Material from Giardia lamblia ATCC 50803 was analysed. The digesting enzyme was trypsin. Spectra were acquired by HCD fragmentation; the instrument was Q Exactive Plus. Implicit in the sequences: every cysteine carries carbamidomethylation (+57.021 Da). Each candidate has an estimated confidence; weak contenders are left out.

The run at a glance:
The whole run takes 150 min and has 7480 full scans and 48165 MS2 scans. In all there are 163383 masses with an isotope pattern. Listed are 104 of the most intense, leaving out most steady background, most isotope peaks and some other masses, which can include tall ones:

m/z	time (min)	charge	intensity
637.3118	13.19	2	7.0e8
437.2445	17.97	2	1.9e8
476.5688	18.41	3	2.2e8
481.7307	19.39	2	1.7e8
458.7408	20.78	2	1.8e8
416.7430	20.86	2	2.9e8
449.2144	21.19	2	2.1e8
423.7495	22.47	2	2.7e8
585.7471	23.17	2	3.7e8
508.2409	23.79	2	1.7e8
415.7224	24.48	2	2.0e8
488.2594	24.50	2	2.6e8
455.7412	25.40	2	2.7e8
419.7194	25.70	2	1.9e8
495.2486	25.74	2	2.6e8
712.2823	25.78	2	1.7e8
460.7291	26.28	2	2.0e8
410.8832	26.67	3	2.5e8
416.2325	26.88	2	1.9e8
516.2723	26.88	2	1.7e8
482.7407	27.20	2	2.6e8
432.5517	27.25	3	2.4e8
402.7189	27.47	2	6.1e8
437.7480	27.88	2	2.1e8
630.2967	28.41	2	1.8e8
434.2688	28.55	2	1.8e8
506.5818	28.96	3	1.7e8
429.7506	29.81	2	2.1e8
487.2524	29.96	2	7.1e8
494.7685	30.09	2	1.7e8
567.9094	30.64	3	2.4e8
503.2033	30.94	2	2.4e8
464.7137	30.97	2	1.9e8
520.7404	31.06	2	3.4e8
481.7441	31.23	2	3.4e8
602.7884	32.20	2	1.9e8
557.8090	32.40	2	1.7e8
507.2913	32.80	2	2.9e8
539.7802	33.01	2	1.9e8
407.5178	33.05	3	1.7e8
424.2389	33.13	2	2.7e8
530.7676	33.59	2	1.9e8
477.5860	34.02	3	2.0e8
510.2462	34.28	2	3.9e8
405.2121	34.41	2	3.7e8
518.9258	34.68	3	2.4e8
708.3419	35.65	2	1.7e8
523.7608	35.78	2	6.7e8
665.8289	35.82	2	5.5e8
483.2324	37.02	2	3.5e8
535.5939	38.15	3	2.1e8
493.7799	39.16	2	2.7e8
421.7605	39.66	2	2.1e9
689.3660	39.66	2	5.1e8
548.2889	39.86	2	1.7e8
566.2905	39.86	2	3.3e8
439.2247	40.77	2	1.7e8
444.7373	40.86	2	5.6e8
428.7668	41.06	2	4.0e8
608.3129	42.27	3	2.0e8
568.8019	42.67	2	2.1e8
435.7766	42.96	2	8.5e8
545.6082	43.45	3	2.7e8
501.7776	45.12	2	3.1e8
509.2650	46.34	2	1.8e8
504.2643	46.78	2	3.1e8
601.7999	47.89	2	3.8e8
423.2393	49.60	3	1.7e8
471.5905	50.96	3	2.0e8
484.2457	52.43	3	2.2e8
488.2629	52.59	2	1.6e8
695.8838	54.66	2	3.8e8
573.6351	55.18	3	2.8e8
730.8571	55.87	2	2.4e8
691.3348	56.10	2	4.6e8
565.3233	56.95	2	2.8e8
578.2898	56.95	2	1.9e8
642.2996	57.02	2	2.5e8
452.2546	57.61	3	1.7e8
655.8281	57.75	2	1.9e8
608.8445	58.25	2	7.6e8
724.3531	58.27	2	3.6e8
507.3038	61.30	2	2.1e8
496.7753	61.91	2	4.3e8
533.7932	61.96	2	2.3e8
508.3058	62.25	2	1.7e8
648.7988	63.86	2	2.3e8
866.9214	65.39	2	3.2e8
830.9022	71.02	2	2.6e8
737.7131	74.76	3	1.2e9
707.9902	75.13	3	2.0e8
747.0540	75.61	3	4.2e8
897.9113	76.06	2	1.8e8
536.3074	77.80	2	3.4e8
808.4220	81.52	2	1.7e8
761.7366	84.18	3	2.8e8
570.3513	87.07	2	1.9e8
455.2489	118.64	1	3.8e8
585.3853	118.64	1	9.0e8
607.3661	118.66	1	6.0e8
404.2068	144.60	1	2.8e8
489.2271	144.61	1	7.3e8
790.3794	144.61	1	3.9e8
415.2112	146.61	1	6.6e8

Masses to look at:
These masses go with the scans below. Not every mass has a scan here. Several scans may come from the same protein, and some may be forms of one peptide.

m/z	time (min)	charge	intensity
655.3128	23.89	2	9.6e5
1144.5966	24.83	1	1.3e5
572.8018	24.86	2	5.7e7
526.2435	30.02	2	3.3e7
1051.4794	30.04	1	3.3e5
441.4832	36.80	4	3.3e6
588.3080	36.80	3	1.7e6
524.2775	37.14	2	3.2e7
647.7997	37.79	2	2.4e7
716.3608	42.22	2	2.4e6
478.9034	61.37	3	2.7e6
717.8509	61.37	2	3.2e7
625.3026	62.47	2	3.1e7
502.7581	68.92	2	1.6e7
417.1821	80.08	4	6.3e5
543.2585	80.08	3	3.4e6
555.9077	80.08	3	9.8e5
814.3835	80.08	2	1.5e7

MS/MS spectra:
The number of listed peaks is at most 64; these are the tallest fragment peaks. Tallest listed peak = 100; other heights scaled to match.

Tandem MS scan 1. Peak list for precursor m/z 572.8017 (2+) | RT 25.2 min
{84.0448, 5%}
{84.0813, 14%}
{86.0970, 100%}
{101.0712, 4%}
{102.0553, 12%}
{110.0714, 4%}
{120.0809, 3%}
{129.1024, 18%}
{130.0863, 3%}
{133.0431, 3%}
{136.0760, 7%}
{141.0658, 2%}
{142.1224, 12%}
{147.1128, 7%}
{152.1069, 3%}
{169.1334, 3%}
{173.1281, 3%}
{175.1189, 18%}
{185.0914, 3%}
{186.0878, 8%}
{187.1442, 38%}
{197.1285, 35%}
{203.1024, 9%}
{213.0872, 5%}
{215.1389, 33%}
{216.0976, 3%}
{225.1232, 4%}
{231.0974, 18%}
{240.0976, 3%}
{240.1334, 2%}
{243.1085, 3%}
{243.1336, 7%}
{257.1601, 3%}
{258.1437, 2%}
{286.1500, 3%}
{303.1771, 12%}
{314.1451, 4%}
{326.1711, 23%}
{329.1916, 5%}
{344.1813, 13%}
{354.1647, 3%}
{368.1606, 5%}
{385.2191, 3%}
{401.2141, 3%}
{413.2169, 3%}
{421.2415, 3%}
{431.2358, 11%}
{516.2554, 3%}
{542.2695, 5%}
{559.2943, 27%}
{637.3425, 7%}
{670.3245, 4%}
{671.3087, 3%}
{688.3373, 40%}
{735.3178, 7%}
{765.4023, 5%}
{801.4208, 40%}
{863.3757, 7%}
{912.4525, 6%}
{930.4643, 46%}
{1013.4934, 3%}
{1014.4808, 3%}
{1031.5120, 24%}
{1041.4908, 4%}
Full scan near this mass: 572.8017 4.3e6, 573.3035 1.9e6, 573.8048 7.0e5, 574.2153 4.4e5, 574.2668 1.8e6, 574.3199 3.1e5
Peptide matches: {"ITELEQQQR": 0.99}
Source protein: Median body protein (GL50803_0016343, A8BER9)
Matched peaks:
{84.0448, 5%} imm(E-H2O)
{84.0813, 14%} n/a
{86.0970, 100%} imm(L/I)
{101.0712, 4%} imm(Q)
{102.0553, 12%} imm(E)
{110.0714, 4%} n/a
{120.0809, 3%} n/a
{129.1024, 18%} n/a
{130.0863, 3%} n/a
{133.0431, 3%} n/a
{136.0760, 7%} n/a
{141.0658, 2%} n/a
{142.1224, 12%} n/a
{147.1128, 7%} n/a
{152.1069, 3%} n/a
{169.1334, 3%} n/a
{173.1281, 3%} n/a
{175.1189, 18%} y1
{185.0914, 3%} n/a
{186.0878, 8%} n/a
{187.1442, 38%} a2
{197.1285, 35%} b2-H2O
{203.1024, 9%} int. TE-CO
{213.0872, 5%} int. TE-H2O
{215.1389, 33%} b2
{216.0976, 3%} n/a
{225.1232, 4%} int. EL-H2O
{231.0974, 18%} int. TE
{240.0976, 3%} n/a
{240.1334, 2%} n/a
{243.1085, 3%} n/a
{243.1336, 7%} int. EL
{257.1601, 3%} n/a
{258.1437, 2%} n/a
{286.1500, 3%} y2-NH3
{303.1771, 12%} y2
{314.1451, 4%} n/a
{326.1711, 23%} b3-H2O
{329.1916, 5%} n/a
{344.1813, 13%} b3
{354.1647, 3%} n/a
{368.1606, 5%} n/a
{385.2191, 3%} n/a
{401.2141, 3%} y6^2
{413.2169, 3%} n/a
{421.2415, 3%} n/a
{431.2358, 11%} y3
{516.2554, 3%} y8^2
{542.2695, 5%} y4-NH3
{559.2943, 27%} y4
{637.3425, 7%} n/a
{670.3245, 4%} y5-H2O
{671.3087, 3%} y5-NH3
{688.3373, 40%} y5
{735.3178, 7%} n/a
{765.4023, 5%} n/a
{801.4208, 40%} y6
{863.3757, 7%} n/a
{912.4525, 6%} y7-H2O
{930.4643, 46%} y7
{1013.4934, 3%} y8-H2O
{1014.4808, 3%} y8-NH3
{1031.5120, 24%} y8
{1041.4908, 4%} n/a

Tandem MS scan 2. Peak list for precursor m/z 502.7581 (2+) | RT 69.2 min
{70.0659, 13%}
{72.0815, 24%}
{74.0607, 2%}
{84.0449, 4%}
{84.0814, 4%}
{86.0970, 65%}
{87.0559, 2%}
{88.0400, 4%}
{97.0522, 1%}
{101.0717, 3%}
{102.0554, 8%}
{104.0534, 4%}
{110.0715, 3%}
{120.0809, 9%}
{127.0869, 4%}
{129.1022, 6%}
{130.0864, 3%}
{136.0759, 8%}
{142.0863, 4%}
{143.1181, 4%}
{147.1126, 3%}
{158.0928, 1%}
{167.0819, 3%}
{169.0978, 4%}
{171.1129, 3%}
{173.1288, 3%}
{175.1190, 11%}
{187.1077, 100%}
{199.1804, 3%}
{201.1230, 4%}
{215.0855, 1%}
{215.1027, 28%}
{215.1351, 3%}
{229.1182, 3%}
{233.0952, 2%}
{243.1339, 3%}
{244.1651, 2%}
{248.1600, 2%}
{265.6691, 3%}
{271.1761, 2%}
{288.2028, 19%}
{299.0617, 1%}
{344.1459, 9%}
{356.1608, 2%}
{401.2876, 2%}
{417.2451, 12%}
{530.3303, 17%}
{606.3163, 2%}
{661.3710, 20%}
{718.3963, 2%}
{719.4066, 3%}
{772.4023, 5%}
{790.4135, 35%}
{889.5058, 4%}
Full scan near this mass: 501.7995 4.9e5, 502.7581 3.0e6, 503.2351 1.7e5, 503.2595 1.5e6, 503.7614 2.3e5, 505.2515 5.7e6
Peptide matches: {"DVEMLELR": 0.99}
Source protein: Median body protein (GL50803_0016343, A8BER9)
Matched peaks:
{70.0659, 13%} n/a
{72.0815, 24%} imm(V)
{74.0607, 2%} n/a
{84.0449, 4%} imm(E-H2O)
{84.0814, 4%} n/a
{86.0970, 65%} imm(L/I)
{87.0559, 2%} n/a
{88.0400, 4%} a1
{97.0522, 1%} n/a
{101.0717, 3%} n/a
{102.0554, 8%} imm(E)
{104.0534, 4%} imm(M)
{110.0715, 3%} n/a
{120.0809, 9%} n/a
{127.0869, 4%} n/a
{129.1022, 6%} n/a
{130.0864, 3%} n/a
{136.0759, 8%} n/a
{142.0863, 4%} n/a
{143.1181, 4%} n/a
{147.1126, 3%} n/a
{158.0928, 1%} y1-NH3
{167.0819, 3%} n/a
{169.0978, 4%} n/a
{171.1129, 3%} n/a
{173.1288, 3%} n/a
{175.1190, 11%} y1
{187.1077, 100%} a2
{199.1804, 3%} n/a
{201.1230, 4%} int. VE-CO
{215.0855, 1%} n/a
{215.1027, 28%} b2
{215.1351, 3%} n/a
{229.1182, 3%} int. VE
{233.0952, 2%} n/a
{243.1339, 3%} int. LE
{244.1651, 2%} n/a
{248.1600, 2%} n/a
{265.6691, 3%} y4^2
{271.1761, 2%} y2-NH3
{288.2028, 19%} y2
{299.0617, 1%} n/a
{344.1459, 9%} b3
{356.1608, 2%} n/a
{401.2876, 2%} n/a
{417.2451, 12%} y3
{530.3303, 17%} y4
{606.3163, 2%} n/a
{661.3710, 20%} y5
{718.3963, 2%} n/a
{719.4066, 3%} n/a
{772.4023, 5%} y6-H2O
{790.4135, 35%} y6
{889.5058, 4%} n/a

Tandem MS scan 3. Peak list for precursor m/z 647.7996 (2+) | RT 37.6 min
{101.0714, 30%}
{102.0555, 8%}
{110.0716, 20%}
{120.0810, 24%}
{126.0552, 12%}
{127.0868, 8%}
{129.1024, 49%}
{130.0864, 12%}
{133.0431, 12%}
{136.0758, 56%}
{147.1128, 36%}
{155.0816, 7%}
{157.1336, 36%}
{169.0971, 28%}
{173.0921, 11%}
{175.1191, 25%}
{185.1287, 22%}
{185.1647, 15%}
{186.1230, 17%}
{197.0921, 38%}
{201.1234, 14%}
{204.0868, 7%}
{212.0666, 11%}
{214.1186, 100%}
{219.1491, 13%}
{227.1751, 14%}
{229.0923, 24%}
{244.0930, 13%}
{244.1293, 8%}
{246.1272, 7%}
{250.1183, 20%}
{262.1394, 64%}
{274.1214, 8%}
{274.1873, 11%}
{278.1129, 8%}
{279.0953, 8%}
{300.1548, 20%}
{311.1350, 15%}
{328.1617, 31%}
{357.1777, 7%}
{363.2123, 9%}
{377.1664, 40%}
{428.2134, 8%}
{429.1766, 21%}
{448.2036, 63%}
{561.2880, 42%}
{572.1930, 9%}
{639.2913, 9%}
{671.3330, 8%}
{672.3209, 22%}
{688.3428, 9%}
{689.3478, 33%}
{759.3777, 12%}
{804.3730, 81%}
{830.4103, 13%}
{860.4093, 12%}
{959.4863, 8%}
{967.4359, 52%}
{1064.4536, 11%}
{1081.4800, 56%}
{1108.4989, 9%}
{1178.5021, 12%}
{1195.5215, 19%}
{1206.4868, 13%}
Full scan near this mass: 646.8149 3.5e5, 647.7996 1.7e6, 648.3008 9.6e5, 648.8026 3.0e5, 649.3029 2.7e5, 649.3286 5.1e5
Peptide matches: {"VNNYDQLADDK": 0.99}
Source protein: Median body protein (GL50803_0016343, A8BER9)
Matched peaks:
{101.0714, 30%} imm(Q)
{102.0555, 8%} n/a
{110.0716, 20%} n/a
{120.0810, 24%} n/a
{126.0552, 12%} n/a
{127.0868, 8%} n/a
{129.1024, 49%} y1-H2O
{130.0864, 12%} y1-NH3
{133.0431, 12%} n/a
{136.0758, 56%} imm(Y)
{147.1128, 36%} y1
{155.0816, 7%} n/a
{157.1336, 36%} int. LA-CO
{169.0971, 28%} n/a
{173.0921, 11%} n/a
{175.1191, 25%} n/a
{185.1287, 22%} int. LA
{185.1647, 15%} n/a
{186.1230, 17%} a2
{197.0921, 38%} b2-NH3
{201.1234, 14%} n/a
{204.0868, 7%} n/a
{212.0666, 11%} n/a
{214.1186, 100%} b2
{219.1491, 13%} n/a
{227.1751, 14%} n/a
{229.0923, 24%} int. NN
{244.0930, 13%} int. DQ
{244.1293, 8%} y2-H2O
{246.1272, 7%} n/a
{250.1183, 20%} int. NY-CO
{262.1394, 64%} y2
{274.1214, 8%} n/a
{274.1873, 11%} n/a
{278.1129, 8%} int. NY
{279.0953, 8%} int. YD
{300.1548, 20%} int. LAD
{311.1350, 15%} b3-NH3
{328.1617, 31%} b3
{357.1777, 7%} int. DQL
{363.2123, 9%} n/a
{377.1664, 40%} y3
{428.2134, 8%} int. DQLA
{429.1766, 21%} n/a
{448.2036, 63%} y4
{561.2880, 42%} y5
{572.1930, 9%} n/a
{639.2913, 9%} parent-NH3^2
{671.3330, 8%} y6-H2O
{672.3209, 22%} y6-NH3
{688.3428, 9%} n/a
{689.3478, 33%} y6
{759.3777, 12%} n/a
{804.3730, 81%} y7
{830.4103, 13%} n/a
{860.4093, 12%} n/a
{959.4863, 8%} n/a
{967.4359, 52%} y8
{1064.4536, 11%} y9-NH3
{1081.4800, 56%} y9
{1108.4989, 9%} n/a
{1178.5021, 12%} y10-NH3
{1195.5215, 19%} y10
{1206.4868, 13%} n/a

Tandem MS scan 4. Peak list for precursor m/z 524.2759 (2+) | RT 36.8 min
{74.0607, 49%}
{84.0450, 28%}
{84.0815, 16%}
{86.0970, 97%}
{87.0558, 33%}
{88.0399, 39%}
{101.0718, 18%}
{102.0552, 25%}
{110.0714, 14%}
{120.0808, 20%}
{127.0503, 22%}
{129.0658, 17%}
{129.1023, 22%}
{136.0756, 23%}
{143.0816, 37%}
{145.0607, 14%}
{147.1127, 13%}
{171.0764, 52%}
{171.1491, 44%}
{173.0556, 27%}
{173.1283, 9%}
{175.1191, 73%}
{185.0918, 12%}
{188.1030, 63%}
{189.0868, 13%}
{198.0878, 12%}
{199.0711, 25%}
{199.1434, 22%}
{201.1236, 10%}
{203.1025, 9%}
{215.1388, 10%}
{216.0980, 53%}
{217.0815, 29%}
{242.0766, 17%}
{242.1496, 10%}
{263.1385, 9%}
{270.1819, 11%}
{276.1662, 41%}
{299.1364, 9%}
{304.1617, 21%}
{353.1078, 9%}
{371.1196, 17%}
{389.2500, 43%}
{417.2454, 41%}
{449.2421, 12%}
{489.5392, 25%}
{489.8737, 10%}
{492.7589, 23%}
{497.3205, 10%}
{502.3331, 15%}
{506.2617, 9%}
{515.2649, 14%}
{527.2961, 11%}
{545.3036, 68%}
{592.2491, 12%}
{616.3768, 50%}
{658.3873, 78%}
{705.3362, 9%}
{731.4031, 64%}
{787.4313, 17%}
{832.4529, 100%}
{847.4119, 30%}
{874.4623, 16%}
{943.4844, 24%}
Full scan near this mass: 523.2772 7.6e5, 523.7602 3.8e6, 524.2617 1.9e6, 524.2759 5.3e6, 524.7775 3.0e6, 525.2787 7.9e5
Peptide matches: {"NTTDNLLTR": 0.99}
Source protein: Median body protein (GL50803_0016343, A8BER9)
Matched peaks:
{74.0607, 49%} imm(T)
{84.0450, 28%} n/a
{84.0815, 16%} n/a
{86.0970, 97%} imm(L/I)
{87.0558, 33%} a1
{88.0399, 39%} imm(D)
{101.0718, 18%} n/a
{102.0552, 25%} n/a
{110.0714, 14%} n/a
{120.0808, 20%} n/a
{127.0503, 22%} n/a
{129.0658, 17%} n/a
{129.1023, 22%} n/a
{136.0756, 23%} n/a
{143.0816, 37%} n/a
{145.0607, 14%} n/a
{147.1127, 13%} n/a
{171.0764, 52%} n/a
{171.1491, 44%} n/a
{173.0556, 27%} n/a
{173.1283, 9%} n/a
{175.1191, 73%} y1
{185.0918, 12%} n/a
{188.1030, 63%} a2
{189.0868, 13%} n/a
{198.0878, 12%} b2-H2O
{199.0711, 25%} b2-NH3
{199.1434, 22%} n/a
{201.1236, 10%} n/a
{203.1025, 9%} n/a
{215.1388, 10%} n/a
{216.0980, 53%} b2
{217.0815, 29%} n/a
{242.0766, 17%} n/a
{242.1496, 10%} n/a
{263.1385, 9%} n/a
{270.1819, 11%} n/a
{276.1662, 41%} y2
{299.1364, 9%} b3-H2O
{304.1617, 21%} n/a
{353.1078, 9%} n/a
{371.1196, 17%} n/a
{389.2500, 43%} y3
{417.2454, 41%} n/a
{449.2421, 12%} n/a
{489.5392, 25%} n/a
{489.8737, 10%} n/a
{492.7589, 23%} n/a
{497.3205, 10%} n/a
{502.3331, 15%} y4
{506.2617, 9%} n/a
{515.2649, 14%} parent-H2O^2
{527.2961, 11%} n/a
{545.3036, 68%} n/a
{592.2491, 12%} n/a
{616.3768, 50%} y5
{658.3873, 78%} n/a
{705.3362, 9%} n/a
{731.4031, 64%} y6
{787.4313, 17%} n/a
{832.4529, 100%} y7
{847.4119, 30%} n/a
{874.4623, 16%} n/a
{943.4844, 24%} n/a
Probably mixed in: GDSELQIER [z=2] - 173.06: b2, 304.16: y2, 417.25: y3, 545.30: y4, 658.39: y5, 787.43: y6, 874.46: y7

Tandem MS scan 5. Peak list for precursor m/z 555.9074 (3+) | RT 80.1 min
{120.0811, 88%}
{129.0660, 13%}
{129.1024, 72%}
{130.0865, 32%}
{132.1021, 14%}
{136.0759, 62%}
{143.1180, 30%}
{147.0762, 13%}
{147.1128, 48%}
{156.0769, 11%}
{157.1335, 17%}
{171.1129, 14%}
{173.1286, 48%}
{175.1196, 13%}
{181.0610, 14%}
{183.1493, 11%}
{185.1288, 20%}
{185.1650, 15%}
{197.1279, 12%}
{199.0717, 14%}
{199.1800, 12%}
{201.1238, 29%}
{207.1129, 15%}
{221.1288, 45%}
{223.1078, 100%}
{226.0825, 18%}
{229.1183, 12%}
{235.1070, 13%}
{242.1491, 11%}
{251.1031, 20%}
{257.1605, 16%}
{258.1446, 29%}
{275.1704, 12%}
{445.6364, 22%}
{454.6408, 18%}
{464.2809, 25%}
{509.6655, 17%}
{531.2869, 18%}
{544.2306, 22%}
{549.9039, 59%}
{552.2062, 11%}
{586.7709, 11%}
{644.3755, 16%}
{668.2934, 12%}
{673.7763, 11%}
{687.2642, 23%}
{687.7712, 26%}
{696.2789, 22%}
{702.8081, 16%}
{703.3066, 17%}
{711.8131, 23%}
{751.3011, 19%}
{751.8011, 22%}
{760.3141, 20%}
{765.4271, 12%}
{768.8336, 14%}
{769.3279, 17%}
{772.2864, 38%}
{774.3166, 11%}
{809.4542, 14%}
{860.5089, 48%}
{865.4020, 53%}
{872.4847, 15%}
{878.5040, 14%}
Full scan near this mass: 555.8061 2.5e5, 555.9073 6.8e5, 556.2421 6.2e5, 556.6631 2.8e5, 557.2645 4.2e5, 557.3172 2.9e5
Peptide matches: {"ENSYNFDQLLEQK, carrying a calcium ion in place of two protons (+37.947 Da) at an undetermined site": 0.90}
Source protein: Median body protein (GL50803_0016343, A8BER9)
Matched peaks:
{120.0811, 88%} imm(F)
{129.0660, 13%} n/a
{129.1024, 72%} y1-H2O
{130.0865, 32%} y1-NH3
{132.1021, 14%} n/a
{136.0759, 62%} imm(Y)
{143.1180, 30%} n/a
{147.0762, 13%} n/a
{147.1128, 48%} y1
{156.0769, 11%} n/a
{157.1335, 17%} n/a
{171.1129, 14%} n/a
{173.1286, 48%} n/a
{175.1196, 13%} n/a
{181.0610, 14%} n/a
{183.1493, 11%} n/a
{185.1288, 20%} n/a
{185.1650, 15%} n/a
{197.1279, 12%} n/a
{199.0717, 14%} n/a
{199.1800, 12%} n/a
{201.1238, 29%} n/a
{207.1129, 15%} n/a
{221.1288, 45%} n/a
{223.1078, 100%} n/a
{226.0825, 18%} b2-H2O
{229.1183, 12%} n/a
{235.1070, 13%} n/a
{242.1491, 11%} n/a
{251.1031, 20%} n/a
{257.1605, 16%} y2-H2O
{258.1446, 29%} y2-NH3
{275.1704, 12%} y2
{445.6364, 22%} n/a
{454.6408, 18%} n/a
{464.2809, 25%} n/a
{509.6655, 17%} n/a
{531.2869, 18%} n/a
{544.2306, 22%} n/a
{549.9039, 59%} parent-H2O^3
{552.2062, 11%} n/a
{586.7709, 11%} y9^2
{644.3755, 16%} n/a
{668.2934, 12%} y10^2
{673.7763, 11%} n/a
{687.2642, 23%} n/a
{687.7712, 26%} n/a
{696.2789, 22%} n/a
{702.8081, 16%} y11-H2O^2
{703.3066, 17%} y11-NH3^2
{711.8131, 23%} y11^2
{751.3011, 19%} n/a
{751.8011, 22%} n/a
{760.3141, 20%} y12-NH3^2
{765.4271, 12%} n/a
{768.8336, 14%} y12^2
{769.3279, 17%} n/a
{772.2864, 38%} n/a
{774.3166, 11%} n/a
{809.4542, 14%} n/a
{860.5089, 48%} n/a
{865.4020, 53%} n/a
{872.4847, 15%} n/a
{878.5040, 14%} n/a

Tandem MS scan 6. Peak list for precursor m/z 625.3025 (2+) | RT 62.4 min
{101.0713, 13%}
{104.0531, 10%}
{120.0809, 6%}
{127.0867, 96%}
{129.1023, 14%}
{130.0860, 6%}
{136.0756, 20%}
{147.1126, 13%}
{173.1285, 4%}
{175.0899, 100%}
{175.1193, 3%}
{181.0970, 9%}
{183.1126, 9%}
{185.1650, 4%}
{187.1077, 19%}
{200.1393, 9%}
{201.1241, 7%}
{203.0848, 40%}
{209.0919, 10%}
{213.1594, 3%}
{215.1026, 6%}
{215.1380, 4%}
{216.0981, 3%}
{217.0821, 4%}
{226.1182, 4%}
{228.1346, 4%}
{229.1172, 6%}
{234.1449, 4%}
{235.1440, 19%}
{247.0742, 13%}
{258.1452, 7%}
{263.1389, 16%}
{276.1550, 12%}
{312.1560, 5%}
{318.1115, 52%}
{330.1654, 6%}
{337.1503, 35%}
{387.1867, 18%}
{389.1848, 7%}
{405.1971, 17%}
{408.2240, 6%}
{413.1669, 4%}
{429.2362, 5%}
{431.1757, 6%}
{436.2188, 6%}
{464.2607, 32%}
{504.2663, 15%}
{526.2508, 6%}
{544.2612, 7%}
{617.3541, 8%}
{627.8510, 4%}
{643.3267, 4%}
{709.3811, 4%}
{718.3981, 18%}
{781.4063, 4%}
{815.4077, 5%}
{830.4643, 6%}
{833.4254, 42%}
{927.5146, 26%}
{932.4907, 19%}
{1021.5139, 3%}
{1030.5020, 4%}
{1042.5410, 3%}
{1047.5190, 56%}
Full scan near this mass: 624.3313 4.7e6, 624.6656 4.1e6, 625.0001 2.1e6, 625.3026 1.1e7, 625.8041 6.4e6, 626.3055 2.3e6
Peptide matches: {"AMDVDTLVEEK": 0.99}
Source protein: Median body protein (GL50803_0016343, A8BER9)
Matched peaks:
{101.0713, 13%} n/a
{104.0531, 10%} imm(M)
{120.0809, 6%} n/a
{127.0867, 96%} n/a
{129.1023, 14%} y1-H2O
{130.0860, 6%} y1-NH3
{136.0756, 20%} n/a
{147.1126, 13%} y1
{173.1285, 4%} n/a
{175.0899, 100%} a2
{175.1193, 3%} n/a
{181.0970, 9%} n/a
{183.1126, 9%} n/a
{185.1650, 4%} int. LV-CO
{187.1077, 19%} int. DV-CO
{200.1393, 9%} n/a
{201.1241, 7%} int. VE-CO
{203.0848, 40%} b2
{209.0919, 10%} n/a
{213.1594, 3%} int. LV
{215.1026, 6%} int. DV
{215.1380, 4%} int. TL
{216.0981, 3%} n/a
{217.0821, 4%} int. DT
{226.1182, 4%} n/a
{228.1346, 4%} n/a
{229.1172, 6%} int. VE
{234.1449, 4%} n/a
{235.1440, 19%} n/a
{247.0742, 13%} int. MD
{258.1452, 7%} y2-H2O
{263.1389, 16%} n/a
{276.1550, 12%} y2
{312.1560, 5%} int. DTL-H2O
{318.1115, 52%} b3
{330.1654, 6%} int. DTL
{337.1503, 35%} n/a
{387.1867, 18%} y3-H2O
{389.1848, 7%} n/a
{405.1971, 17%} y3
{408.2240, 6%} n/a
{413.1669, 4%} n/a
{429.2362, 5%} int. VDTL
{431.1757, 6%} int. DVDT
{436.2188, 6%} n/a
{464.2607, 32%} n/a
{504.2663, 15%} y4
{526.2508, 6%} n/a
{544.2612, 7%} n/a
{617.3541, 8%} y5
{627.8510, 4%} n/a
{643.3267, 4%} n/a
{709.3811, 4%} n/a
{718.3981, 18%} y6
{781.4063, 4%} n/a
{815.4077, 5%} y7-H2O
{830.4643, 6%} n/a
{833.4254, 42%} y7
{927.5146, 26%} n/a
{932.4907, 19%} y8
{1021.5139, 3%} n/a
{1030.5020, 4%} y9-NH3
{1042.5410, 3%} n/a
{1047.5190, 56%} y9

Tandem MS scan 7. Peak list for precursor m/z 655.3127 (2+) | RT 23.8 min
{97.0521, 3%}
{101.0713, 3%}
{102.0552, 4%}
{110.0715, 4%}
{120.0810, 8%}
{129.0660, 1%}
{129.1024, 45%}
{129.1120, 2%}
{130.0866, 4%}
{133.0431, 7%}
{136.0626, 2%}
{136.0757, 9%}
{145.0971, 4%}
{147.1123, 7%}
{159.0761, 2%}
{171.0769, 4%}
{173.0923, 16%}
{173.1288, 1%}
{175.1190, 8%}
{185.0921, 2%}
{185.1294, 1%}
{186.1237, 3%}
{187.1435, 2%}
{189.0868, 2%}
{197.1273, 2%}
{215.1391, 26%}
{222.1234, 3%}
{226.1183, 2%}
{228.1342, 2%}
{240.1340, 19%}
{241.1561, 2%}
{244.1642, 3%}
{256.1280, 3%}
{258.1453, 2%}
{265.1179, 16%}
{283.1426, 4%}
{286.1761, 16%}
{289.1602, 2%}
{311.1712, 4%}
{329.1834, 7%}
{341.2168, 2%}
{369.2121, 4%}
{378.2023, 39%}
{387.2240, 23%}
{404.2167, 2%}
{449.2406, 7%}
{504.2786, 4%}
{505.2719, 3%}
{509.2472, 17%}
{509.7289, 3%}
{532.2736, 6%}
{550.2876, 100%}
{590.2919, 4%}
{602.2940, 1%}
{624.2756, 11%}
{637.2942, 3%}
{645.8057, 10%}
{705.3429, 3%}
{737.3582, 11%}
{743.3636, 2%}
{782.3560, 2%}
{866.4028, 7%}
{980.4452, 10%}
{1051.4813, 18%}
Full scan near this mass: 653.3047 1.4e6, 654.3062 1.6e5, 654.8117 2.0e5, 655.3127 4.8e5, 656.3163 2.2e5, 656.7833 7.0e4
Peptide matches: {"EKANELDGYNR at M+1": 0.99}
Source protein: Median body protein (GL50803_0016343, A8BER9)
Matched peaks:
{97.0521, 3%} n/a
{101.0713, 3%} n/a
{102.0552, 4%} a1
{110.0715, 4%} n/a
{120.0810, 8%} n/a
{129.0660, 1%} n/a
{129.1024, 45%} n/a
{129.1120, 2%} imm(R)
{130.0866, 4%} n/a
{133.0431, 7%} n/a
{136.0626, 2%} n/a
{136.0757, 9%} imm(Y)
{145.0971, 4%} n/a
{147.1123, 7%} n/a
{159.0761, 2%} n/a
{171.0769, 4%} n/a
{173.0923, 16%} n/a
{173.1288, 1%} n/a
{175.1190, 8%} y1
{185.0921, 2%} n/a
{185.1294, 1%} n/a
{186.1237, 3%} n/a
{187.1435, 2%} n/a
{189.0868, 2%} n/a
{197.1273, 2%} n/a
{215.1391, 26%} n/a
{222.1234, 3%} n/a
{226.1183, 2%} n/a
{228.1342, 2%} n/a
{240.1340, 19%} b2-H2O
{241.1561, 2%} n/a
{244.1642, 3%} n/a
{256.1280, 3%} n/a
{258.1453, 2%} b2
{265.1179, 16%} n/a
{283.1426, 4%} n/a
{286.1761, 16%} n/a
{289.1602, 2%} y2
{311.1712, 4%} b3-H2O
{329.1834, 7%} b3
{341.2168, 2%} n/a
{369.2121, 4%} n/a
{378.2023, 39%} n/a
{387.2240, 23%} n/a
{404.2167, 2%} n/a
{449.2406, 7%} n/a
{504.2786, 4%} n/a
{505.2719, 3%} n/a
{509.2472, 17%} y4
{509.7289, 3%} n/a
{532.2736, 6%} n/a
{550.2876, 100%} n/a
{590.2919, 4%} y10^2
{602.2940, 1%} n/a
{624.2756, 11%} y5
{637.2942, 3%} n/a
{645.8057, 10%} parent-H2O^2
{705.3429, 3%} n/a
{737.3582, 11%} y6
{743.3636, 2%} n/a
{782.3560, 2%} n/a
{866.4028, 7%} y7
{980.4452, 10%} y8
{1051.4813, 18%} y9

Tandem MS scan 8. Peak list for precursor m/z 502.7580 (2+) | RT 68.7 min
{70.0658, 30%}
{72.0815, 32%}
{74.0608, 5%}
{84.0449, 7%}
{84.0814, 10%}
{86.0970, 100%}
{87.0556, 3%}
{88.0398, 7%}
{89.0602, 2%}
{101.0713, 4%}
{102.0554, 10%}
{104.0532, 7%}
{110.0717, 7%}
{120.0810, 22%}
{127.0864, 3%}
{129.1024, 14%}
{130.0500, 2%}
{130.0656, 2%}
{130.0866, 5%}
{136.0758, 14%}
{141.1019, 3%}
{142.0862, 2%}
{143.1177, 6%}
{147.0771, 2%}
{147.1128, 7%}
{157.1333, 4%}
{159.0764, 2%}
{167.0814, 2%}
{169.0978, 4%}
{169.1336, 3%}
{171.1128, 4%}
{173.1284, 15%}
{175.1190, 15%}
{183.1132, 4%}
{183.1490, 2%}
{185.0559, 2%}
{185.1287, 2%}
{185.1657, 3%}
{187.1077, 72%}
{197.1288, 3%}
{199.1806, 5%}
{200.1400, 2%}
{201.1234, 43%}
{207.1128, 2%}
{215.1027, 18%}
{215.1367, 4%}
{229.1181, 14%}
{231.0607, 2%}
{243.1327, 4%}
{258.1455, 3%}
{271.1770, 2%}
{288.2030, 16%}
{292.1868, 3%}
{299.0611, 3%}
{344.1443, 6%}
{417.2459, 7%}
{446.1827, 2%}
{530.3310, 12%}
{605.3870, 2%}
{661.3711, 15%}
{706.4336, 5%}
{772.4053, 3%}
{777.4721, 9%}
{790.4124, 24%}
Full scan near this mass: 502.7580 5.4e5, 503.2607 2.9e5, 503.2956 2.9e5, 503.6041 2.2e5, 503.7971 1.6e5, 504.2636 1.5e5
Same precursor as scan 2. The peaks in common include scan 2's b2, b3, y1, y2, y3, y4, y5 and y6.
Peptide matches: {"DVEMLELR": 0.99}
Source protein: Median body protein (GL50803_0016343, A8BER9)
Matched peaks:
{70.0658, 30%} n/a
{72.0815, 32%} imm(V)
{74.0608, 5%} n/a
{84.0449, 7%} imm(E-H2O)
{84.0814, 10%} n/a
{86.0970, 100%} imm(L/I)
{87.0556, 3%} n/a
{88.0398, 7%} a1
{89.0602, 2%} n/a
{101.0713, 4%} n/a
{102.0554, 10%} imm(E)
{104.0532, 7%} imm(M)
{110.0717, 7%} n/a
{120.0810, 22%} n/a
{127.0864, 3%} n/a
{129.1024, 14%} n/a
{130.0500, 2%} n/a
{130.0656, 2%} n/a
{130.0866, 5%} n/a
{136.0758, 14%} n/a
{141.1019, 3%} n/a
{142.0862, 2%} n/a
{143.1177, 6%} n/a
{147.0771, 2%} n/a
{147.1128, 7%} n/a
{157.1333, 4%} n/a
{159.0764, 2%} n/a
{167.0814, 2%} n/a
{169.0978, 4%} n/a
{169.1336, 3%} n/a
{171.1128, 4%} n/a
{173.1284, 15%} n/a
{175.1190, 15%} y1
{183.1132, 4%} n/a
{183.1490, 2%} n/a
{185.0559, 2%} n/a
{185.1287, 2%} n/a
{185.1657, 3%} n/a
{187.1077, 72%} a2
{197.1288, 3%} n/a
{199.1806, 5%} n/a
{200.1400, 2%} n/a
{201.1234, 43%} int. VE-CO
{207.1128, 2%} n/a
{215.1027, 18%} b2
{215.1367, 4%} n/a
{229.1181, 14%} int. VE
{231.0607, 2%} n/a
{243.1327, 4%} int. LE
{258.1455, 3%} n/a
{271.1770, 2%} y2-NH3
{288.2030, 16%} y2
{292.1868, 3%} n/a
{299.0611, 3%} n/a
{344.1443, 6%} b3
{417.2459, 7%} y3
{446.1827, 2%} n/a
{530.3310, 12%} y4
{605.3870, 2%} n/a
{661.3711, 15%} y5
{706.4336, 5%} n/a
{772.4053, 3%} y6-H2O
{777.4721, 9%} n/a
{790.4124, 24%} y6

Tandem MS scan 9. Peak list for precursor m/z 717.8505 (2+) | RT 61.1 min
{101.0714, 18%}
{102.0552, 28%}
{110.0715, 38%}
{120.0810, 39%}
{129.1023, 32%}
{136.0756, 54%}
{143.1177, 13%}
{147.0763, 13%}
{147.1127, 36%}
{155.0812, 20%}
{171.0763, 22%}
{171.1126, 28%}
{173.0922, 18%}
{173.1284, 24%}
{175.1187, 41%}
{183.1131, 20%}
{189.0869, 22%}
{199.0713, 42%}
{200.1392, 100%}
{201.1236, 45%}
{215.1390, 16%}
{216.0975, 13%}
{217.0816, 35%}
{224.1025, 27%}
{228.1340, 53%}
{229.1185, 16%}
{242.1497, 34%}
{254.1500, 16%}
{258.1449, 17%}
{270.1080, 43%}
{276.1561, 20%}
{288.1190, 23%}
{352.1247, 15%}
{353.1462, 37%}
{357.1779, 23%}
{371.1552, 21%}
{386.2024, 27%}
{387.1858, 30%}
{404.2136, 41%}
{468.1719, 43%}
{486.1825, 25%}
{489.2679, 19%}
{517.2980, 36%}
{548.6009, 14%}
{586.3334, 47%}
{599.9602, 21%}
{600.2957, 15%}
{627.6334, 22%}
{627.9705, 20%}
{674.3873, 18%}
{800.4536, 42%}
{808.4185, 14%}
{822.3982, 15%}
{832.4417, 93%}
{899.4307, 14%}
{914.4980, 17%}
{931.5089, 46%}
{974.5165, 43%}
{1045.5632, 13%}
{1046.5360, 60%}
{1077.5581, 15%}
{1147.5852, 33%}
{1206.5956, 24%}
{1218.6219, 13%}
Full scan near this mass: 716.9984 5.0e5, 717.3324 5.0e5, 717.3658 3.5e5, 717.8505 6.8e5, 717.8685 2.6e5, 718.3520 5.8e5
Peptide matches: {"ESATDVDSLIQEK": 0.99}
Source protein: Median body protein (GL50803_0016343, A8BER9)
Matched peaks:
{101.0714, 18%} imm(Q)
{102.0552, 28%} a1
{110.0715, 38%} n/a
{120.0810, 39%} n/a
{129.1023, 32%} y1-H2O
{136.0756, 54%} n/a
{143.1177, 13%} n/a
{147.0763, 13%} n/a
{147.1127, 36%} y1
{155.0812, 20%} n/a
{171.0763, 22%} n/a
{171.1126, 28%} n/a
{173.0922, 18%} n/a
{173.1284, 24%} n/a
{175.1187, 41%} n/a
{183.1131, 20%} n/a
{189.0869, 22%} a2
{199.0713, 42%} b2-H2O
{200.1392, 100%} n/a
{201.1236, 45%} n/a
{215.1390, 16%} n/a
{216.0975, 13%} n/a
{217.0816, 35%} b2
{224.1025, 27%} n/a
{228.1340, 53%} n/a
{229.1185, 16%} n/a
{242.1497, 34%} n/a
{254.1500, 16%} n/a
{258.1449, 17%} y2-H2O
{270.1080, 43%} b3-H2O
{276.1561, 20%} y2
{288.1190, 23%} b3
{352.1247, 15%} n/a
{353.1462, 37%} n/a
{357.1779, 23%} n/a
{371.1552, 21%} b4-H2O
{386.2024, 27%} y3-H2O
{387.1858, 30%} y3-NH3
{404.2136, 41%} y3
{468.1719, 43%} n/a
{486.1825, 25%} b5-H2O
{489.2679, 19%} n/a
{517.2980, 36%} y4
{548.6009, 14%} n/a
{586.3334, 47%} n/a
{599.9602, 21%} n/a
{600.2957, 15%} n/a
{627.6334, 22%} n/a
{627.9705, 20%} n/a
{674.3873, 18%} n/a
{800.4536, 42%} n/a
{808.4185, 14%} n/a
{822.3982, 15%} n/a
{832.4417, 93%} y7
{899.4307, 14%} n/a
{914.4980, 17%} n/a
{931.5089, 46%} y8
{974.5165, 43%} n/a
{1045.5632, 13%} n/a
{1046.5360, 60%} y9
{1077.5581, 15%} n/a
{1147.5852, 33%} y10
{1206.5956, 24%} n/a
{1218.6219, 13%} y11
Probably mixed in: NIEYNPTINIDK [z=2] - 228.13: b2, 357.18: b3, 489.27: y4, 800.45: y7, 914.50: y8, 1077.56: y9, 1206.60: y10

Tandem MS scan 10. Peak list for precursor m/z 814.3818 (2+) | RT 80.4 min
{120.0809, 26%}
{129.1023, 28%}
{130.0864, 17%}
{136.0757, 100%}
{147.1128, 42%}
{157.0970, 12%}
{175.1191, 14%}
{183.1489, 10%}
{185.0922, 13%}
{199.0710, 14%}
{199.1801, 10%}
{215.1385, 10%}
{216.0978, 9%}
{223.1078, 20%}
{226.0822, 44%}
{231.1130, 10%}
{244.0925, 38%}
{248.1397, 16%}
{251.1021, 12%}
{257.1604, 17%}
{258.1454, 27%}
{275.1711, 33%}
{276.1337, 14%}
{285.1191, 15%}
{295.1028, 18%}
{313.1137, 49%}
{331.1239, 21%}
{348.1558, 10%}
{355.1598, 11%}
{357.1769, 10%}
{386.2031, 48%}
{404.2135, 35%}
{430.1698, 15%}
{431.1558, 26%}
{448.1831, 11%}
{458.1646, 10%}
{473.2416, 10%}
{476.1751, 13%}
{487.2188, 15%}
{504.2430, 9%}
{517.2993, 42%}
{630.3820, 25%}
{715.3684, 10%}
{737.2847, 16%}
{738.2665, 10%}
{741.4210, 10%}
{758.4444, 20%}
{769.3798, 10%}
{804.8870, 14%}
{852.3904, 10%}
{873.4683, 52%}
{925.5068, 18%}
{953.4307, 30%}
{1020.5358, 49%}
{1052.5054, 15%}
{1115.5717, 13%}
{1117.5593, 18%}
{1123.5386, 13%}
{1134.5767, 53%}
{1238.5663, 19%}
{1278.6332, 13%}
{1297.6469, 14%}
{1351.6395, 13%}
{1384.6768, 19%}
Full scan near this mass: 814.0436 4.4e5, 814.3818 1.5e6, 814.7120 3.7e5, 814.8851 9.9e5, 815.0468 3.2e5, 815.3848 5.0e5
Peptide matches: {"ENSYNFDQLLEQK": 0.99}
Source protein: Median body protein (GL50803_0016343, A8BER9)
Matched peaks:
{120.0809, 26%} imm(F)
{129.1023, 28%} y1-H2O
{130.0864, 17%} y1-NH3
{136.0757, 100%} imm(Y)
{147.1128, 42%} y1
{157.0970, 12%} n/a
{175.1191, 14%} n/a
{183.1489, 10%} n/a
{185.0922, 13%} n/a
{199.0710, 14%} n/a
{199.1801, 10%} n/a
{215.1385, 10%} n/a
{216.0978, 9%} a2
{223.1078, 20%} int. SY-CO
{226.0822, 44%} b2-H2O
{231.1130, 10%} n/a
{244.0925, 38%} b2
{248.1397, 16%} n/a
{251.1021, 12%} int. SY
{257.1604, 17%} y2-H2O
{258.1454, 27%} y2-NH3
{275.1711, 33%} y2
{276.1337, 14%} n/a
{285.1191, 15%} n/a
{295.1028, 18%} n/a
{313.1137, 49%} b3-H2O
{331.1239, 21%} b3
{348.1558, 10%} n/a
{355.1598, 11%} n/a
{357.1769, 10%} int. DQL
{386.2031, 48%} y3-H2O
{404.2135, 35%} y3
{430.1698, 15%} n/a
{431.1558, 26%} n/a
{448.1831, 11%} n/a
{458.1646, 10%} n/a
{473.2416, 10%} n/a
{476.1751, 13%} b4-H2O
{487.2188, 15%} n/a
{504.2430, 9%} int. FDQL
{517.2993, 42%} y4
{630.3820, 25%} y5
{715.3684, 10%} n/a
{737.2847, 16%} b6-H2O
{738.2665, 10%} b6-NH3
{741.4210, 10%} y6-NH3
{758.4444, 20%} y6
{769.3798, 10%} n/a
{804.8870, 14%} n/a
{852.3904, 10%} n/a
{873.4683, 52%} y7
{925.5068, 18%} n/a
{953.4307, 30%} n/a
{1020.5358, 49%} y8
{1052.5054, 15%} n/a
{1115.5717, 13%} n/a
{1117.5593, 18%} y9-NH3
{1123.5386, 13%} n/a
{1134.5767, 53%} y9
{1238.5663, 19%} n/a
{1278.6332, 13%} n/a
{1297.6469, 14%} y10
{1351.6395, 13%} n/a
{1384.6768, 19%} y11

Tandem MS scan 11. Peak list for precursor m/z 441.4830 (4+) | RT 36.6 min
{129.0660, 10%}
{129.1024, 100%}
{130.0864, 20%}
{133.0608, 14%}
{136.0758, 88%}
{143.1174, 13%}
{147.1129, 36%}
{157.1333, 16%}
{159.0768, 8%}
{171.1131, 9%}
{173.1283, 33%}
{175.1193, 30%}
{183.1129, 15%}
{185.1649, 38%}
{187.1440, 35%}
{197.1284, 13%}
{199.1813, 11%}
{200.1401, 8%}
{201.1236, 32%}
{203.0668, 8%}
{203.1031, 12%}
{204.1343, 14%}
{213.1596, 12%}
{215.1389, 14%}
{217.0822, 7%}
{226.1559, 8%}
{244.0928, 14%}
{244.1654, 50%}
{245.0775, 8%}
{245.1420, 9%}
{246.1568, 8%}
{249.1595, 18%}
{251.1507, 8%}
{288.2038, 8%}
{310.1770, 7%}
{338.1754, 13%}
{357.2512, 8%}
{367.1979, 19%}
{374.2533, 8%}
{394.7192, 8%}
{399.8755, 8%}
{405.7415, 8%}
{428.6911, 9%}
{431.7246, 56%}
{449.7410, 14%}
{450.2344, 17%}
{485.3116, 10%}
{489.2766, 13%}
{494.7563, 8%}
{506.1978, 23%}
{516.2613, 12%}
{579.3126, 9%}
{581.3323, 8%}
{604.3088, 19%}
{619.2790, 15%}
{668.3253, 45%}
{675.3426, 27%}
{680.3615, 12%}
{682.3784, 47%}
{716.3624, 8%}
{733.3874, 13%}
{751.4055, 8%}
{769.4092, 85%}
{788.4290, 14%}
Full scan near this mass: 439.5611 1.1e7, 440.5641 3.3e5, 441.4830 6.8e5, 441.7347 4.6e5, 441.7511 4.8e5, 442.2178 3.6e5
Peptide matches: {"IKVNNYDQLADDKAR": 0.99}
Source protein: Median body protein (GL50803_0016343, A8BER9)
Matched peaks:
{129.0660, 10%} n/a
{129.1024, 100%} n/a
{130.0864, 20%} n/a
{133.0608, 14%} n/a
{136.0758, 88%} imm(Y)
{143.1174, 13%} n/a
{147.1129, 36%} n/a
{157.1333, 16%} n/a
{159.0768, 8%} n/a
{171.1131, 9%} n/a
{173.1283, 33%} n/a
{175.1193, 30%} y1
{183.1129, 15%} n/a
{185.1649, 38%} n/a
{187.1440, 35%} n/a
{197.1284, 13%} n/a
{199.1813, 11%} n/a
{200.1401, 8%} n/a
{201.1236, 32%} n/a
{203.0668, 8%} n/a
{203.1031, 12%} n/a
{204.1343, 14%} n/a
{213.1596, 12%} n/a
{215.1389, 14%} n/a
{217.0822, 7%} n/a
{226.1559, 8%} n/a
{244.0928, 14%} n/a
{244.1654, 50%} n/a
{245.0775, 8%} n/a
{245.1420, 9%} y4^2
{246.1568, 8%} y2
{249.1595, 18%} n/a
{251.1507, 8%} n/a
{288.2038, 8%} n/a
{310.1770, 7%} n/a
{338.1754, 13%} y6^2
{357.2512, 8%} n/a
{367.1979, 19%} n/a
{374.2533, 8%} y3
{394.7192, 8%} y7^2
{399.8755, 8%} n/a
{405.7415, 8%} n/a
{428.6911, 9%} n/a
{431.7246, 56%} n/a
{449.7410, 14%} y8-H2O^2
{450.2344, 17%} y8-NH3^2
{485.3116, 10%} n/a
{489.2766, 13%} y4
{494.7563, 8%} n/a
{506.1978, 23%} n/a
{516.2613, 12%} y9^2
{579.3126, 9%} n/a
{581.3323, 8%} n/a
{604.3088, 19%} y5
{619.2790, 15%} n/a
{668.3253, 45%} n/a
{675.3426, 27%} y6
{680.3615, 12%} n/a
{682.3784, 47%} n/a
{716.3624, 8%} n/a
{733.3874, 13%} n/a
{751.4055, 8%} n/a
{769.4092, 85%} n/a
{788.4290, 14%} y7

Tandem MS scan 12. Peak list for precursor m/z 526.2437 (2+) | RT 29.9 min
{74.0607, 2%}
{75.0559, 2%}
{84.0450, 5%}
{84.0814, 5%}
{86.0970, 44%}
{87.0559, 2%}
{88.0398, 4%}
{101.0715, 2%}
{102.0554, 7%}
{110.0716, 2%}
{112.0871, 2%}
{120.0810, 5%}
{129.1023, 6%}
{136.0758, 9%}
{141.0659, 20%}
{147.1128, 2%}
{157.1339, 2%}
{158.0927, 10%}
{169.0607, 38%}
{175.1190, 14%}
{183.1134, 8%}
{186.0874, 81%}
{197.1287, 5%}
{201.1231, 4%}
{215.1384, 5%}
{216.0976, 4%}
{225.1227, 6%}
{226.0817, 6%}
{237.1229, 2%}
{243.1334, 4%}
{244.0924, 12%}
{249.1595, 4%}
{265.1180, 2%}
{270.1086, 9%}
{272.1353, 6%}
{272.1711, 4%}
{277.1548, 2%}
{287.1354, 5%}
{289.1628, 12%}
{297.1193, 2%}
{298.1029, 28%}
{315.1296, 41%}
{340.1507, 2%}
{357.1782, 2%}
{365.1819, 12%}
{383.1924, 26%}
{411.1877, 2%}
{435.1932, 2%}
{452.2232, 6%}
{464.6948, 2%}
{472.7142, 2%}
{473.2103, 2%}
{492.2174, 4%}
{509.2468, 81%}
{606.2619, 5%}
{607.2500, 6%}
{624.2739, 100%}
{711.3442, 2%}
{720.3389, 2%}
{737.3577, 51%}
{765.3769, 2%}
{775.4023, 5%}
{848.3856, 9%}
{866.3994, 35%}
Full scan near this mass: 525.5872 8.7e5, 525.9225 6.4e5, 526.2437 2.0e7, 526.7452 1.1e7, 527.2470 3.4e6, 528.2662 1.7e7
Peptide matches: {"ANELDGYNR": 0.99}
Source protein: Median body protein (GL50803_0016343, A8BER9)
Matched peaks:
{74.0607, 2%} n/a
{75.0559, 2%} n/a
{84.0450, 5%} imm(E-H2O)
{84.0814, 5%} n/a
{86.0970, 44%} imm(L/I)
{87.0559, 2%} imm(N)
{88.0398, 4%} imm(D)
{101.0715, 2%} n/a
{102.0554, 7%} imm(E)
{110.0716, 2%} n/a
{112.0871, 2%} imm(R-NH3)
{120.0810, 5%} n/a
{129.1023, 6%} n/a
{136.0758, 9%} imm(Y)
{141.0659, 20%} n/a
{147.1128, 2%} n/a
{157.1339, 2%} n/a
{158.0927, 10%} a2
{169.0607, 38%} b2-NH3
{175.1190, 14%} y1
{183.1134, 8%} n/a
{186.0874, 81%} b2
{197.1287, 5%} n/a
{201.1231, 4%} n/a
{215.1384, 5%} int. EL-CO
{216.0976, 4%} int. NE-CO
{225.1227, 6%} int. EL-H2O
{226.0817, 6%} int. NE-H2O
{237.1229, 2%} n/a
{243.1334, 4%} int. EL
{244.0924, 12%} int. NE
{249.1595, 4%} n/a
{265.1180, 2%} n/a
{270.1086, 9%} n/a
{272.1353, 6%} y2-NH3
{272.1711, 4%} n/a
{277.1548, 2%} n/a
{287.1354, 5%} a3
{289.1628, 12%} y2
{297.1193, 2%} b3-H2O
{298.1029, 28%} b3-NH3
{315.1296, 41%} b3
{340.1507, 2%} n/a
{357.1782, 2%} int. NEL
{365.1819, 12%} n/a
{383.1924, 26%} n/a
{411.1877, 2%} b4-NH3
{435.1932, 2%} n/a
{452.2232, 6%} y3
{464.6948, 2%} n/a
{472.7142, 2%} n/a
{473.2103, 2%} n/a
{492.2174, 4%} y4-NH3
{509.2468, 81%} y4
{606.2619, 5%} y5-H2O
{607.2500, 6%} y5-NH3
{624.2739, 100%} y5
{711.3442, 2%} n/a
{720.3389, 2%} n/a
{737.3577, 51%} y6
{765.3769, 2%} n/a
{775.4023, 5%} n/a
{848.3856, 9%} y7-H2O
{866.3994, 35%} y7

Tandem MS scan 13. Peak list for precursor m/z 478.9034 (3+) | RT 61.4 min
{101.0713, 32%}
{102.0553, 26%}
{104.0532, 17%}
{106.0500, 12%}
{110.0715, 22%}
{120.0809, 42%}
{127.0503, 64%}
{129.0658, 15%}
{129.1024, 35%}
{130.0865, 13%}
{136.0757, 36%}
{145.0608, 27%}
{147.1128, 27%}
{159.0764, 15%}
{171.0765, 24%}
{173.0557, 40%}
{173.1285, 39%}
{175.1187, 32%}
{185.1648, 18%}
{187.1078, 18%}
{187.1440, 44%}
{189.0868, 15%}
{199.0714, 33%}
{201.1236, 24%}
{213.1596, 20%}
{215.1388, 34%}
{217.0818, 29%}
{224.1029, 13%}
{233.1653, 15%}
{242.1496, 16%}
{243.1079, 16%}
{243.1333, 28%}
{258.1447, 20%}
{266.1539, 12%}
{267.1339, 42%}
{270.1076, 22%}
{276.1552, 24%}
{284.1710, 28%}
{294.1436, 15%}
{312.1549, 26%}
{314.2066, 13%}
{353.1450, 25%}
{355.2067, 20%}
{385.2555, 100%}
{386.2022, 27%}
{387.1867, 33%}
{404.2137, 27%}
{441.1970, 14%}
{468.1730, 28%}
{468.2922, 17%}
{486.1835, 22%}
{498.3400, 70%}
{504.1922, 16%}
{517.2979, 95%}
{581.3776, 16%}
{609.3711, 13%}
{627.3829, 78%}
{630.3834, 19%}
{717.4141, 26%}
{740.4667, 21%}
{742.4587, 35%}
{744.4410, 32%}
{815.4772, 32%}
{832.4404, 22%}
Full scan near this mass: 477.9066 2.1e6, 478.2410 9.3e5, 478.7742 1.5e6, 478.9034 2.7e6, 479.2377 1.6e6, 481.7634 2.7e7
Same neutral mass as scan 9, in a different charge state and at about the same time. Recurring here: that scan's b2, y1, y2, y3, y4 and y7.
Peptide matches: {"ESATDVDSLIQEK": 0.99}
Source protein: Median body protein (GL50803_0016343, A8BER9)
Matched peaks:
{101.0713, 32%} imm(Q)
{102.0553, 26%} a1
{104.0532, 17%} n/a
{106.0500, 12%} n/a
{110.0715, 22%} n/a
{120.0809, 42%} n/a
{127.0503, 64%} n/a
{129.0658, 15%} n/a
{129.1024, 35%} y1-H2O
{130.0865, 13%} y1-NH3
{136.0757, 36%} n/a
{145.0608, 27%} n/a
{147.1128, 27%} y1
{159.0764, 15%} n/a
{171.0765, 24%} n/a
{173.0557, 40%} n/a
{173.1285, 39%} n/a
{175.1187, 32%} n/a
{185.1648, 18%} n/a
{187.1078, 18%} n/a
{187.1440, 44%} n/a
{189.0868, 15%} a2
{199.0714, 33%} b2-H2O
{201.1236, 24%} n/a
{213.1596, 20%} n/a
{215.1388, 34%} n/a
{217.0818, 29%} b2
{224.1029, 13%} n/a
{233.1653, 15%} n/a
{242.1496, 16%} n/a
{243.1079, 16%} n/a
{243.1333, 28%} n/a
{258.1447, 20%} y2-H2O
{266.1539, 12%} n/a
{267.1339, 42%} n/a
{270.1076, 22%} b3-H2O
{276.1552, 24%} y2
{284.1710, 28%} n/a
{294.1436, 15%} n/a
{312.1549, 26%} n/a
{314.2066, 13%} int. SLI
{353.1450, 25%} n/a
{355.2067, 20%} n/a
{385.2555, 100%} n/a
{386.2022, 27%} y3-H2O
{387.1867, 33%} y3-NH3
{404.2137, 27%} y3
{441.1970, 14%} n/a
{468.1730, 28%} n/a
{468.2922, 17%} n/a
{486.1835, 22%} b5-H2O
{498.3400, 70%} n/a
{504.1922, 16%} b5
{517.2979, 95%} y4
{581.3776, 16%} n/a
{609.3711, 13%} n/a
{627.3829, 78%} n/a
{630.3834, 19%} y5
{717.4141, 26%} y6
{740.4667, 21%} n/a
{742.4587, 35%} n/a
{744.4410, 32%} n/a
{815.4772, 32%} n/a
{832.4404, 22%} y7

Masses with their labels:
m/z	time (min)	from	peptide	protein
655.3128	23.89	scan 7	EKANELDGYNR at M+1	GL50803_0016343
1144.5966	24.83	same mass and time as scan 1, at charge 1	ITELEQQQR	GL50803_0016343
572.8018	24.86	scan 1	ITELEQQQR	GL50803_0016343
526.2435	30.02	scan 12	ANELDGYNR	GL50803_0016343
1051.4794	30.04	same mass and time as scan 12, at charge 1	ANELDGYNR	GL50803_0016343
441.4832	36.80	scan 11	IKVNNYDQLADDKAR	GL50803_0016343
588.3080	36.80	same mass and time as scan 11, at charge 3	IKVNNYDQLADDKAR	GL50803_0016343
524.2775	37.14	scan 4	NTTDNLLTR	GL50803_0016343
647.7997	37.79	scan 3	VNNYDQLADDK	GL50803_0016343
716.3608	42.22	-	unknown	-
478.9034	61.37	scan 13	ESATDVDSLIQEK	GL50803_0016343
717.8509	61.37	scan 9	ESATDVDSLIQEK	GL50803_0016343
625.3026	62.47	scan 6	AMDVDTLVEEK	GL50803_0016343
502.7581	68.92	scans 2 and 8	DVEMLELR	GL50803_0016343
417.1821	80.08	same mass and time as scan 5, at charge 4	ENSYNFDQLLEQK plus a calcium ion in place of two protons (+37.947 Da), site not determined	GL50803_0016343
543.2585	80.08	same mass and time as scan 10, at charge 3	ENSYNFDQLLEQK	GL50803_0016343
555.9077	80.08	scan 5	ENSYNFDQLLEQK + a calcium ion in place of two protons (+37.947 Da) (site open)	GL50803_0016343
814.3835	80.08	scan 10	ENSYNFDQLLEQK	GL50803_0016343

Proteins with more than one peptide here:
- Scans 1, 2, 3, 4, 5, 6, 7, 8, 9, 10, 11, 12 and 13: 10 peptides of Median body protein (GL50803_0016343, A8BER9). These scans cover residues 483-495, 552-564, 602-610, 624-634, 688-695, 698-708, 720-734 and 824-832 of its 857 residues.